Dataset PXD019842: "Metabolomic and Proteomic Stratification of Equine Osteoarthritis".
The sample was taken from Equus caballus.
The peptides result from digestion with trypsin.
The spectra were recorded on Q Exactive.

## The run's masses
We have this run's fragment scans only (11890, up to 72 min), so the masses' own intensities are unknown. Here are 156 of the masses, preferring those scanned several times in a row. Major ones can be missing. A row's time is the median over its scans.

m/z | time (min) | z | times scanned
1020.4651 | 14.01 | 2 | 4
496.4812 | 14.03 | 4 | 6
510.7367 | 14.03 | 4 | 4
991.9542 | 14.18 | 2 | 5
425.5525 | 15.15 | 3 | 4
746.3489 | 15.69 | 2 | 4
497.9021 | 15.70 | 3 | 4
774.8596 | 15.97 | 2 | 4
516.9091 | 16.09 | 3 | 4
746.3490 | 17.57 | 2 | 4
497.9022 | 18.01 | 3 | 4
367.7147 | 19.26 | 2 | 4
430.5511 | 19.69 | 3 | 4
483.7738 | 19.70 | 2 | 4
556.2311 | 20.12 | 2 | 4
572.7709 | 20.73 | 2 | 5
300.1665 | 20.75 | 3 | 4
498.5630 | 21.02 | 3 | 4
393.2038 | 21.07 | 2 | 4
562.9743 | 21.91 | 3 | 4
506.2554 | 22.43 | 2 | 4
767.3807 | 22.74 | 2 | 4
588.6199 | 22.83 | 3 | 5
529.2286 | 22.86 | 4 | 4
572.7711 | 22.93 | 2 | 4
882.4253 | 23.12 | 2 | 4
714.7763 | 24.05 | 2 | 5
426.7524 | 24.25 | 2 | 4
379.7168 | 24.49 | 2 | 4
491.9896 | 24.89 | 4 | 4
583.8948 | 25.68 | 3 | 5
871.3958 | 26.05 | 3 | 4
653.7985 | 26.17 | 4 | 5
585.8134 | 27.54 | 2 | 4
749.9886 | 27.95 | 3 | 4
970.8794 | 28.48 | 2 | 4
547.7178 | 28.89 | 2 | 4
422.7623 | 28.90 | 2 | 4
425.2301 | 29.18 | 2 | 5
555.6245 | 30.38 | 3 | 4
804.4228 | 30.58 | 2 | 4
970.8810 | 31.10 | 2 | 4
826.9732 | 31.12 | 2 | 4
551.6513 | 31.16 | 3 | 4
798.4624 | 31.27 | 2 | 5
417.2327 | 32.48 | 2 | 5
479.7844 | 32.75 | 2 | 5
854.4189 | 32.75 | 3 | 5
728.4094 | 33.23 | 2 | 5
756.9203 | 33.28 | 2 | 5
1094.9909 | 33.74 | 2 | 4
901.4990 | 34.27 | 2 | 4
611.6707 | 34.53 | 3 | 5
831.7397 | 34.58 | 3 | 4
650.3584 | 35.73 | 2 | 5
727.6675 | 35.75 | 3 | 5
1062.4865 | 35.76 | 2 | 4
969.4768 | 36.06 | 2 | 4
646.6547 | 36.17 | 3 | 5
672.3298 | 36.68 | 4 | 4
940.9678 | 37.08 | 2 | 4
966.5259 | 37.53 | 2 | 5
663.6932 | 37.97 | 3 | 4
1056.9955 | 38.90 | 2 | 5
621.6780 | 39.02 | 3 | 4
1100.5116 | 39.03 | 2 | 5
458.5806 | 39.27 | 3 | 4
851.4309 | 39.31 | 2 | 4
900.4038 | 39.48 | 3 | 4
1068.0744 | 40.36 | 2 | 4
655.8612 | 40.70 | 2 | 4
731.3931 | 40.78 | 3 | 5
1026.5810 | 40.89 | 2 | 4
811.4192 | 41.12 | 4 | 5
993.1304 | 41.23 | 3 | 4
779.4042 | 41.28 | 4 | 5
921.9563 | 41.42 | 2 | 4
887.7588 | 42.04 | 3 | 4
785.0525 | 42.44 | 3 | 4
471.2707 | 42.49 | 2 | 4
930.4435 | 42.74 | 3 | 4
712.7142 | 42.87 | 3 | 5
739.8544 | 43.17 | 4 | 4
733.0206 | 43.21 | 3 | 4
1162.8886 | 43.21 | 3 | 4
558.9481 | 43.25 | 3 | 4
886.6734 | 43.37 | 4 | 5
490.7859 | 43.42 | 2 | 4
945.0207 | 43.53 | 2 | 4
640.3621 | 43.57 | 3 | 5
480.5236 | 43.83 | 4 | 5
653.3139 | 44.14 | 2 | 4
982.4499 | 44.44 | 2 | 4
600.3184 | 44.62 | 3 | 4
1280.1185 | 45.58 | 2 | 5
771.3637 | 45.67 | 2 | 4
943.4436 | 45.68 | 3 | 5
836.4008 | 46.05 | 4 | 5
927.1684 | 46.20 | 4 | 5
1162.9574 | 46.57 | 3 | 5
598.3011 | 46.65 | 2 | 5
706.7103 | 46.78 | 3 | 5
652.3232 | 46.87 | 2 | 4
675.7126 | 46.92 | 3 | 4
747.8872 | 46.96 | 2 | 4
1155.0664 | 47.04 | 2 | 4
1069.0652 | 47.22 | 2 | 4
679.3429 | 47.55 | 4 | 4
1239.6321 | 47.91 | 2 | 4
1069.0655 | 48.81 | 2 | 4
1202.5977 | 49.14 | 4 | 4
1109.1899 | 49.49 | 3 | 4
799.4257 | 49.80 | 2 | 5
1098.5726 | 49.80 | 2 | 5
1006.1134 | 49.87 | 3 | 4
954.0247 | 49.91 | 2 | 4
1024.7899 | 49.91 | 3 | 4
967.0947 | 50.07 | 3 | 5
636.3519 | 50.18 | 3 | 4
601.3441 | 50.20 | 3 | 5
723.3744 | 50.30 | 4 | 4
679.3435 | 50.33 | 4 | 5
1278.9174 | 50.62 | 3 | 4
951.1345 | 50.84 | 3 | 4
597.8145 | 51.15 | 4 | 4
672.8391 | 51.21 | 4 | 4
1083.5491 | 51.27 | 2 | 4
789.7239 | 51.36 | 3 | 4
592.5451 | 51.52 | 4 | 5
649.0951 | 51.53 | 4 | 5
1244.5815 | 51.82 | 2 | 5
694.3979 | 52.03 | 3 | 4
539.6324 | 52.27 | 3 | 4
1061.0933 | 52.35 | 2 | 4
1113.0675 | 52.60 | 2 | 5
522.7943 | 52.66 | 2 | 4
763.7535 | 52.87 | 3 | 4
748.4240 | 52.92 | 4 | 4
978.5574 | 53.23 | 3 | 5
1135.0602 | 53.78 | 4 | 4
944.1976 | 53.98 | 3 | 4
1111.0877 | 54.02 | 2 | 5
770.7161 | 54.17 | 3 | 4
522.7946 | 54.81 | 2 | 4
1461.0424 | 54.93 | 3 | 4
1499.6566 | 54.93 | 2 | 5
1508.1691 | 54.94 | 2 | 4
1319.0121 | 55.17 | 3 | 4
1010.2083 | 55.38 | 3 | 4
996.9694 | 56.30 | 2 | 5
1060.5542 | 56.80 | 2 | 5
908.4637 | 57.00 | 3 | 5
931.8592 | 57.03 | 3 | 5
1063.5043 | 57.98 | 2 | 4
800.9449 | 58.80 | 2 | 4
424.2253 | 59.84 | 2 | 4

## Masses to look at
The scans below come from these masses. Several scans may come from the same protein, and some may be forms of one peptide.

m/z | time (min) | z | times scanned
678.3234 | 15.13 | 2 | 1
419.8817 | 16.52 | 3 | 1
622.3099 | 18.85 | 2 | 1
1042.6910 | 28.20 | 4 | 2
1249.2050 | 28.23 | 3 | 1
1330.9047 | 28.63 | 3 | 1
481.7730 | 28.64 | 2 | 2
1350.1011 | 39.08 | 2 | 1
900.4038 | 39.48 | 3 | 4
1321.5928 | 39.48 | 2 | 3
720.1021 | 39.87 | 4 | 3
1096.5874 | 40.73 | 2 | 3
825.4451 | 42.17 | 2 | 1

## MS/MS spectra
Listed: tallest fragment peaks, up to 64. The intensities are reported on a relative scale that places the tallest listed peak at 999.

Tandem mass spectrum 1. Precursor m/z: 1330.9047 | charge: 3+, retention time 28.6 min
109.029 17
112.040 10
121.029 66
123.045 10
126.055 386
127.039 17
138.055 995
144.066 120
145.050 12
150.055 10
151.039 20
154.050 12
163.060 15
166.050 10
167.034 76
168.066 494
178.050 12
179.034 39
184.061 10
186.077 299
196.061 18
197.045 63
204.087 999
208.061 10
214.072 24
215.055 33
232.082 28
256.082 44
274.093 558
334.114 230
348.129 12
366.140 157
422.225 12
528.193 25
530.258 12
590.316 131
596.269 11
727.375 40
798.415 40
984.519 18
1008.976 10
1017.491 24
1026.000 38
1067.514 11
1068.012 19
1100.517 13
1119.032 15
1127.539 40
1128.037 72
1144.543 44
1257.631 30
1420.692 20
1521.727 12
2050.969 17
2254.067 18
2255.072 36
Peak identities: y4 422.225; y6 +PA 590.316; y7 +H 727.375; y8 +A 798.415; y10 +SV 984.519; y11 +C(+57.02) 1144.543; y12 +I 1257.631; y13 +Y 1420.692; y14 +T 1521.727; b5 530.258; oxonium HexNAc fragment 138.055; oxonium HexNAc fragment 144.066; oxonium HexNAc-2H2O 168.066; oxonium HexNAc-H2O 186.077; oxonium HexNAc 204.087; oxonium HexHexNAc 366.140; oxonium Hex2HexNAc 528.193; Y0^2+ 1026.000; Y1^2+ 1127.539; Y1 2254.067; Y1^2+ isotope 1128.037; Y1 isotope 2255.072
Assignment: SSLNQTYIC(+57.02)SVAHPASSTK with an N-glycan of about 1940 Da, composition not settled
Conf.: 90%

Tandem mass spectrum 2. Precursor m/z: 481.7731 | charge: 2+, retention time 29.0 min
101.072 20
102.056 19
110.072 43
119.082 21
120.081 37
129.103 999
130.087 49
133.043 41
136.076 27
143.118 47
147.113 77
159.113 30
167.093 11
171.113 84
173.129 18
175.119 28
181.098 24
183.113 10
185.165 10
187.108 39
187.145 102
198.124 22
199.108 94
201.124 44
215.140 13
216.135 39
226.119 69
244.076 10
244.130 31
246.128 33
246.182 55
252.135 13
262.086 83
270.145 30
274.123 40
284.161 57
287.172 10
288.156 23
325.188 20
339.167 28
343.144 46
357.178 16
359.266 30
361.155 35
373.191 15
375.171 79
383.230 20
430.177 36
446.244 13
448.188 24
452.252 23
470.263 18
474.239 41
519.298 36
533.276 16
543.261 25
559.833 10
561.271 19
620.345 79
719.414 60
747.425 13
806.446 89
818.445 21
Peak identities: y1 +K 147.113; y2 +V 246.182; y3 +L 359.266; y4 +C(+57.02) 519.298; y5 +T 620.345; y6 +V 719.414; y7 +S 806.446; b2 +(+57.02)-VS 244.130; y1-NH3 130.087; b2-H2O 226.119; b3-H2O 325.188; a1 129.103; a2 216.135; internal SV-CO 159.113; internal VT-CO 173.129; internal VT-H2O 183.113; internal SV 187.108; internal VT 201.124; internal TC(+57.02)-H2O 244.076; internal C(+57.02)L-CO 246.128; internal TC(+57.02) 262.086; internal SVT-H2O 270.145; internal C(+57.02)L 274.123; internal SVT 288.156; internal VTC(+57.02)-H2O 343.144; internal VTC(+57.02) 361.155; internal C(+57.02)LV 373.191; internal TC(+57.02)L 375.171; internal SVTC(+57.02) 448.188; internal VTC(+57.02)L 474.239; immonium C(cam) 133.043
Assignment: (+57.02)-VSVTC(+57.02)LVK
Conf.: 90%

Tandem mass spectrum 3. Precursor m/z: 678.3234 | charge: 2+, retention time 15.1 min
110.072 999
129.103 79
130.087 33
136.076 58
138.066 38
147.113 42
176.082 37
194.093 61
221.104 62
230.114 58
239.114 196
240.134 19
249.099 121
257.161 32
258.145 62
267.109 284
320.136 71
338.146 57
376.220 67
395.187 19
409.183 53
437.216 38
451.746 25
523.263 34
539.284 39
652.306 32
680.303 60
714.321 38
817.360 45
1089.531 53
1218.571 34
Peak identities: y1 +K 147.113; y3 +TQ 376.220; y4 +Y 539.284; y9 1089.531; y10 +E 1218.571; b2 +HE 267.109; b3 +A 338.146; b4 +V 437.216; b6 +EN 680.303; b7 +H 817.360; b7^2+ 409.183; y1-H2O 129.103; y1-NH3 130.087; y2-H2O 257.161; y2-NH3 258.145; b2-H2O 249.099; b3-H2O 320.136; a2 239.114; a6 652.306; internal TQ 230.114; immonium H 110.072; immonium Y 136.076
Assignment: HEAVENHYTQK
Conf.: 99%

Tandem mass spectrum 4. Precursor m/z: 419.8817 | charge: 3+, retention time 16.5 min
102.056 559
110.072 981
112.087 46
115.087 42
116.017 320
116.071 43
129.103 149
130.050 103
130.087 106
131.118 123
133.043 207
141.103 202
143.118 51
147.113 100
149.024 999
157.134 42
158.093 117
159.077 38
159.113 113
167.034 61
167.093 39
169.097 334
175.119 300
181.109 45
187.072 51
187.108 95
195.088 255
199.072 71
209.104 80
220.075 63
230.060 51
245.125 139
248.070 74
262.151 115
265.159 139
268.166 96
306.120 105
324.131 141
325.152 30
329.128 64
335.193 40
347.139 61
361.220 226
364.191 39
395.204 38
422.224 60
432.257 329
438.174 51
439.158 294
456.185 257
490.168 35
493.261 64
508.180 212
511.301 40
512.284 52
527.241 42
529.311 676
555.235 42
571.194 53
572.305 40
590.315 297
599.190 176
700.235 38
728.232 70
Peak identities: y1 +K 147.113; y3 +ST 335.193; y4 +S 422.224; y5 +A 493.261; y6 +P 590.315; y7^2+ +H 364.191; y1-H2O 129.103; y1-NH3 130.087; y2-NH3^2+ 116.071; y6-H2O 572.305; immonium H 110.072; immonium C(cam) 133.043
Assignment: IC(+57.02)SVAHPASSTK
Conf.: 95%

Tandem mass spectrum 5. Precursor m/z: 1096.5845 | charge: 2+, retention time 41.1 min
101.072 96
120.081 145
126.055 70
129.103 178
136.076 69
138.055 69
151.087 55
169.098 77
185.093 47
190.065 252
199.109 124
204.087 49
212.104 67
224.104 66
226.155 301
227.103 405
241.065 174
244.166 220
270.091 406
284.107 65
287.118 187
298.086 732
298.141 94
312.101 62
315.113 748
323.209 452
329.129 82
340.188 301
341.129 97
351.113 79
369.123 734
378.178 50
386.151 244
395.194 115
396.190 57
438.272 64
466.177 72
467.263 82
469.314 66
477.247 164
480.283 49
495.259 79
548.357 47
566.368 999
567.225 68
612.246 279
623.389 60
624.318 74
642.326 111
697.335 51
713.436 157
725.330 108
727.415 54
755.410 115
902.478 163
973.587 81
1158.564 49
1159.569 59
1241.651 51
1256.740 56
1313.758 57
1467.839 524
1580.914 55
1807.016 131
Peak identities: y2 +PK 244.166; y4 +PK 469.314; y5 +P 566.368; y6 +F 713.436; y8 +FI 973.587; y11 +PSV 1256.740; y12 +G 1313.758; y14 +PG 1467.839; y15 +L 1580.914; y17 +PE 1807.016; b2 +(+57.02)-C(+57.02)P 315.113; b3 +A 386.151; b5 +PE 612.246; b6 +L 725.330; y1-H2O 129.103; y2-H2O 226.155; a1 190.065; a2 287.118; a6 697.335; internal PGG 212.104; internal APE 298.141; internal PPK 323.209; internal PEL 340.188; internal PAPE 395.194; internal PGGPS 396.190; internal PGGPSV 495.259; immonium F 120.081
Assignment: (+57.02)-C(+57.02)PAPELPGGPSVFIFPPKPK
Conf.: 35%

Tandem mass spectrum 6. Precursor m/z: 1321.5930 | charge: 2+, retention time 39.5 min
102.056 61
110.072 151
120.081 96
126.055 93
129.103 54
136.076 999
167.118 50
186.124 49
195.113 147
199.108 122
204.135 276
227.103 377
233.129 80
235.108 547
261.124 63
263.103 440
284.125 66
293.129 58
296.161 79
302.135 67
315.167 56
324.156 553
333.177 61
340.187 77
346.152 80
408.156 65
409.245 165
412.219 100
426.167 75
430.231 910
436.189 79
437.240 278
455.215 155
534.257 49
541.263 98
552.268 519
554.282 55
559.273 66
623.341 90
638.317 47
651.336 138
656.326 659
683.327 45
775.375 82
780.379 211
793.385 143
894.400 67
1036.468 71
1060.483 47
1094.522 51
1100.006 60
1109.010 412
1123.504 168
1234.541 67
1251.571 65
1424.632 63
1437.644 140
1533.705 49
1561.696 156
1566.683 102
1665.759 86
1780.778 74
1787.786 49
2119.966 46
Peak identities: y2 +GK 204.135; y3 +E 333.177; y4 +P 430.231; y5 +E 559.273; y6 +P 656.326; y7 +H 793.385; y9 +NE 1036.468; y10 +S 1123.504; y11 +Q 1251.571; y12 +W 1437.644; y13 +E 1566.683; y14 +V 1665.759; y15 +D 1780.778; y18 +PEI 2119.966; y18^2+ 1060.483; y19^2+ +P 1109.010; b2 +DF 263.103; b3 +Y 426.167; y1-H2O 129.103; y2-H2O 186.124; y3-H2O 315.167; y4-H2O 412.219; y5-H2O 541.263; y6-H2O 638.317; y7-H2O 775.375; y11-NH3 1234.541; y19-H2O^2+ 1100.006; b3-H2O 408.156; a2 235.108; internal PP-CO 167.118; internal PP 195.113; internal PE-CO 199.108; internal PE 227.103; internal YP-CO 233.129; internal YP 261.124; internal PEG 284.125; internal PPE 324.156; internal PEI 340.187; internal PPEI 437.240; internal PEID 455.215; internal PPEID 552.268; internal PEIDV 554.282; internal PPEIDV 651.336; internal PEIDVE 683.327; immonium E 102.056; immonium H 110.072; immonium F 120.081; immonium Y 136.076
Assignment: DFYPPEIDVEWQSNEHPEPEGK
Conf.: 99%

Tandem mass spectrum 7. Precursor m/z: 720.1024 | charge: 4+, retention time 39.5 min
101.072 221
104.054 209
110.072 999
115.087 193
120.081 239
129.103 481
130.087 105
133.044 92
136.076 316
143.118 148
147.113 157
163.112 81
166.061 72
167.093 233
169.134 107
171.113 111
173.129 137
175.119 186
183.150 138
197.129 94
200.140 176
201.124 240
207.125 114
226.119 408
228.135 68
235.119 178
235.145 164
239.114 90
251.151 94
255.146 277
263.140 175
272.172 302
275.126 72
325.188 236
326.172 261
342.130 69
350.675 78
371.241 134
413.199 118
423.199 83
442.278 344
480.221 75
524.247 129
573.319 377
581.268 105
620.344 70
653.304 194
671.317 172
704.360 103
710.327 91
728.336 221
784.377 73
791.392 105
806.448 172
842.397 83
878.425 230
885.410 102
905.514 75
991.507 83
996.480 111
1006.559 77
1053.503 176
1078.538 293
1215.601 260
Peak identities: y1 +R 175.119; y2 +P 272.172; y3 +V 371.241; y4 +A 442.278; y5 +M 573.319; y6 +M 704.360; y7 +S 791.392; y8 +S 878.425; y9 +L 991.507; y10 +S 1078.538; y11 +H 1215.601; y14^2+ +SAH(+57.02) 784.377; b4 423.199; b5 +T 524.247; b6 +F 671.317; b9 +PLD 996.480; y2-NH3 255.146; b6-H2O 653.304; internal AV-CO 143.118; internal VP-CO 169.134; internal AV 171.113; internal LS-CO 173.129; internal VP 197.129; internal LS 201.124; internal HT 239.114; internal IH 251.151; internal PLD 326.172; immonium M 104.054; immonium H 110.072; immonium F 120.081
Assignment: GDIHTFPLDLSNSAH(+57.02)HSLSSMMAVPR
Conf.: 30%
Could also be: (+57.02)-GDIHTFPLDLSNSAHHSLSSMMAVPR, 25%; GDIH(+57.02)TFPLDLSNSAHHSLSSMMAVPR, 10%
Same sequence; the site is what is uncertain.

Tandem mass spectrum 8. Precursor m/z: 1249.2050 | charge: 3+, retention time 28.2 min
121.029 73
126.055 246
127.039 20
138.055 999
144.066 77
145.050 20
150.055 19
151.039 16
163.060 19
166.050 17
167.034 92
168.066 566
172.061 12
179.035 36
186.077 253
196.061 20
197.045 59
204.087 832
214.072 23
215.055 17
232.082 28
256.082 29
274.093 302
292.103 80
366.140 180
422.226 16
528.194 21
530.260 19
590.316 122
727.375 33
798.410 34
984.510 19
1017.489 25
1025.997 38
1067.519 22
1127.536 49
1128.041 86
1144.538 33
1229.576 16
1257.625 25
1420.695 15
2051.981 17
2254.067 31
Peak identities: y4 422.226; y6 +PA 590.316; y7 +H 727.375; y8 +A 798.410; y10 +SV 984.510; y11 +C(+57.02) 1144.538; y12 +I 1257.625; y13 +Y 1420.695; b5 530.260; y11-NH3 1127.536; oxonium HexNAc fragment 138.055; oxonium HexNAc fragment 144.066; oxonium HexNAc-2H2O 168.066; oxonium HexNAc-H2O 186.077; oxonium HexNAc 204.087; oxonium NeuAc-H2O 274.093; oxonium NeuAc 292.103; oxonium HexHexNAc 366.140; oxonium Hex2HexNAc 528.194; Y0^2+ 1025.997; Y1 2254.067
Assignment: SSLNQTYIC(+57.02)SVAHPASSTK with an N-glycan of about 1695 Da, composition not settled
Conf.: 90%

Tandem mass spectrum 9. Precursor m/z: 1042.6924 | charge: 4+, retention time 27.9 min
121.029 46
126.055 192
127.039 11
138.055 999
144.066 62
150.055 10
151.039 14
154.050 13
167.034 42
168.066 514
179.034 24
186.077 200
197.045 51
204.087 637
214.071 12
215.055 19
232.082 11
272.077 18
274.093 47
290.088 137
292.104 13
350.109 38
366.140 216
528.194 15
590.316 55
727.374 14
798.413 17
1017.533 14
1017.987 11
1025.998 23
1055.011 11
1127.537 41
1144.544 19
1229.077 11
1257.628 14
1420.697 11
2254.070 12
Peak identities: y6 590.316; y7 +H 727.374; y8 +A 798.413; y11 +C(+57.02)SV 1144.544; y12 +I 1257.628; y13 +Y 1420.697; oxonium HexNAc fragment 138.055; oxonium HexNAc fragment 144.066; oxonium HexNAc-2H2O 168.066; oxonium HexNAc-H2O 186.077; oxonium HexNAc 204.087; oxonium NeuAc-H2O 274.093; oxonium NeuAc 292.104; oxonium HexHexNAc 366.140; oxonium Hex2HexNAc 528.194; Y0^2+ 1025.998; Y2^2+ 1229.077; Y1 2254.070
Assignment: SSLN(+2116.76)QTYIC(+57.02)SVAHPASSTK
Conf.: 90%

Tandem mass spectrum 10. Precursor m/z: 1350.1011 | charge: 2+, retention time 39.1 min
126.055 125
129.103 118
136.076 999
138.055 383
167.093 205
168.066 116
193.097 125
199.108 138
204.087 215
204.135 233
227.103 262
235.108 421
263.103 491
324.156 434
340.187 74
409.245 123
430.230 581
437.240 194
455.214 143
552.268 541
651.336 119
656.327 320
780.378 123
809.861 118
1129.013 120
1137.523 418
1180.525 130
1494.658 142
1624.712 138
Peak identities: y2 +GK 204.135; y4 +PE 430.230; y6 +PE 656.327; y10 1180.525; y12 +WQ 1494.658; y19^2+ 1137.523; b2 +DF 263.103; y1-H2O 129.103; y19-NH3^2+ 1129.013; a2 235.108; internal PE-CO 199.108; internal PE 227.103; internal PPE 324.156; internal PEI 340.187; internal PPEI 437.240; internal PEID 455.214; internal PPEID 552.268; internal PPEIDV 651.336; immonium Y 136.076
Assignment: DFYPPEIDVEWQSNEH(+57.02)PEPEGK
Conf.: 30%
Could also be: DFYPPEIDVEWQSNE(+57.02)HPEPEGK, 5%
Same sequence; the site is what is uncertain.

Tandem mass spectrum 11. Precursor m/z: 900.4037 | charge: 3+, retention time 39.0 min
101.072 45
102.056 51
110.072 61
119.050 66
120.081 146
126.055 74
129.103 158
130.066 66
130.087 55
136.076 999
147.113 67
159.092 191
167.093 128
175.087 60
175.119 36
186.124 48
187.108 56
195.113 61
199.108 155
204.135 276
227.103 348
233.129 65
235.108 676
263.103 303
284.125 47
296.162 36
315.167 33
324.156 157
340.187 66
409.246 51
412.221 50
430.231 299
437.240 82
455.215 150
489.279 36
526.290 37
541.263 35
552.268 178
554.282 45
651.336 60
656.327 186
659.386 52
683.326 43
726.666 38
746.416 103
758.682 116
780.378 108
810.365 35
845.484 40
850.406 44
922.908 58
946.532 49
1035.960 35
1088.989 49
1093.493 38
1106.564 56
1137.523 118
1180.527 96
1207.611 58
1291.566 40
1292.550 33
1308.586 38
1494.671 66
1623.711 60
Compared with scan 6, this peptide measures about 57.02 Da heavier. Shared peaks include scan 6's b2, y2, y4 and y6. Shifted by that mass: scan 6's y7 to 850.406, y9 to 1093.493, y10 to 1180.527, y11 to 1308.586, y12 to 1494.671.
Peak identities: y1 +K 147.113; y2 +G 204.135; y3^2+ +E 167.093; y4 +P 430.231; y6 +PE 656.327; y7 +H(+57.02) 850.406; y9 +NE 1093.493; y10 +S 1180.527; y11 +Q 1308.586; y12 +W 1494.671; y13 +E 1623.711; y18^2+ 1088.989; y19^2+ +P 1137.523; y19^3+ 758.682; b2 +DF 263.103; y1-H2O 129.103; y1-NH3 130.087; y2-H2O 186.124; y2-NH3 187.108; y3-H2O 315.167; y4-H2O 412.221; y5-H2O 541.263; y11-NH3 1291.566; a2 235.108; internal PP 195.113; internal PE-CO 199.108; internal PE 227.103; internal PEG 284.125; internal PPE 324.156; internal PEI 340.187; internal PPEI 437.240; internal PEID 455.215; internal PPEID 552.268; internal PEIDV 554.282; internal PPEIDV 651.336; internal PEIDVE 683.326; immonium Q 101.072; immonium E 102.056; immonium H 110.072; immonium F 120.081; immonium Y 136.076; immonium W 159.092
Assignment: DFYPPEIDVEWQSNEH(+57.02)PEPEGK
Conf.: 75%

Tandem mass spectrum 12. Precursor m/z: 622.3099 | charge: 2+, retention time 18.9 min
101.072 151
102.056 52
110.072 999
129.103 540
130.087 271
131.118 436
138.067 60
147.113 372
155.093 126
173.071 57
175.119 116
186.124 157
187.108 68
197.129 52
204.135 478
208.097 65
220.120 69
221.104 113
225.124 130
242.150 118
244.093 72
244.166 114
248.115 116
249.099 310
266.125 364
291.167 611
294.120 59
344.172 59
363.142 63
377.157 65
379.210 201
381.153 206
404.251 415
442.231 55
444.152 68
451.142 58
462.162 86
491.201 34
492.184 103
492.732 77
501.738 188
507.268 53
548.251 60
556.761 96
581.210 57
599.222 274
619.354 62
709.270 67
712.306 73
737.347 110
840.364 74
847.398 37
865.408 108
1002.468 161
Peak identities: y1 +K 147.113; y2 +G 204.135; y3 +S 291.167; y4 +L 404.251; y6 +DW(+31.99) 737.347; y7 +Q 865.408; y8 +H 1002.468; y8^2+ 501.738; b2 +IQ 242.150; b3 +H 379.210; b4 +Q 507.268; b6 +DW(+31.99) 840.364; y1-H2O 129.103; y1-NH3 130.087; y2-H2O 186.124; y2-NH3 187.108; y7-H2O 847.398; y8-H2O^2+ 492.732; y9-H2O^2+ 556.761; b2-NH3 225.124; internal QD 244.093; internal QH 266.125; internal HQD 381.153; internal QDW(+31.99) 462.162; internal HQDW(+31.99) 599.222; immonium Q 101.072; immonium H 110.072
Assignment: IQHQDW(+31.99)LSGK
Conf.: 90%

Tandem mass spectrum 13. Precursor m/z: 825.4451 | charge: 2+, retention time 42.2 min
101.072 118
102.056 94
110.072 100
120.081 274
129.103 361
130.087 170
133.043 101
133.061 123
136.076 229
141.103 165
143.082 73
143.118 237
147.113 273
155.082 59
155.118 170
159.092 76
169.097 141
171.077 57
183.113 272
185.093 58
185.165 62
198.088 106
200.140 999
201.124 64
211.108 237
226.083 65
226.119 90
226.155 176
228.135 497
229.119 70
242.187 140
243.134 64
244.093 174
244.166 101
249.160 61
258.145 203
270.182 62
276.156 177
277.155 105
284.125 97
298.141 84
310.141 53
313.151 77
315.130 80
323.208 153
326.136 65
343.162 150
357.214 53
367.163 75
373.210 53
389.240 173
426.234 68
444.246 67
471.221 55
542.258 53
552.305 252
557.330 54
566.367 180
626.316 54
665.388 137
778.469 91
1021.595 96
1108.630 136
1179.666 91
Peak identities: y1 +K 147.113; y2 +E 276.156; y3 +L 389.240; y4 +Y 552.305; y5 +L 665.388; y6 +L 778.469; y9 +GSV 1021.595; y10 +S 1108.630; y11 +A 1179.666; b2 +NL 228.135; b3 +D 343.162; b4 +Q 471.221; b5 +A 542.258; y1-H2O 129.103; y1-NH3 130.087; y2-H2O 258.145; b2-NH3 211.108; b3-NH3 326.136; a2 200.140; internal LD-CO 201.124; internal LD 229.119; internal LE 243.134; internal DQ 244.093; internal LY-CO 249.160; internal LY 277.155; internal DQA 315.130; internal GSVL 357.214; immonium Q 101.072; immonium E 102.056; immonium Y 136.076
Assignment: NLDQASGSVLLYLEK
Conf.: 99%

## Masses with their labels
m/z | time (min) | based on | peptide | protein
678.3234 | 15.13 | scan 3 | HEAVENHYTQK | IGHM
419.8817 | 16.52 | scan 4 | IC(+57.02)SVAHPASSTK | IGHM
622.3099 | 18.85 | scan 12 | IQHQDW(+31.99)LSGK | IGHM
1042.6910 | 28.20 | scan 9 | SSLN(+2116.76)QTYIC(+57.02)SVAHPASSTK | IGHM
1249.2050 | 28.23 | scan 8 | SSLNQTYIC(+57.02)SVAHPASSTK plus an N-glycan near 1695 Da; its composition is open | IGHM
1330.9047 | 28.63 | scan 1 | SSLNQTYIC(+57.02)SVAHPASSTK plus an N-glycan near 1940 Da; its composition is open | IGHM
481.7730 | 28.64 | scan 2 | (+57.02)-VSVTC(+57.02)LVK | IGHM
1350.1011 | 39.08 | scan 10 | DFYPPEIDVEWQSNEH(+57.02)PEPEGK (only a guess) | IGHM, if the peptide is right
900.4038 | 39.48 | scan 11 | DFYPPEIDVEWQSNEH(+57.02)PEPEGK (uncertain) | IGHM, if the peptide is right
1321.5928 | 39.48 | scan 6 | DFYPPEIDVEWQSNEHPEPEGK | IGHM
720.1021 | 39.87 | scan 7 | GDIHTFPLDLSNSAH(+57.02)HSLSSMMAVPR (only a guess) | IGHM, if the peptide is right
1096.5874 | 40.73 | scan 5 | (+57.02)-C(+57.02)PAPELPGGPSVFIFPPKPK (only a guess) | IGHM, if the peptide is right
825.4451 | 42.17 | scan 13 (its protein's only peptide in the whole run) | NLDQASGSVLLYLEK | ADID (rests on one peptide)

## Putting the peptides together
- Scans 1, 2, 3, 4, 6, 8, 9 and 12: 6 peptides of Immunoglobulin heavy constant mu (IGHM, H9GZQ9). These scans cover residues 203-221, 315-324, 370-399 and 438-448 of its 525 residues. Scans 5, 7, 10 and 11 may belong here too.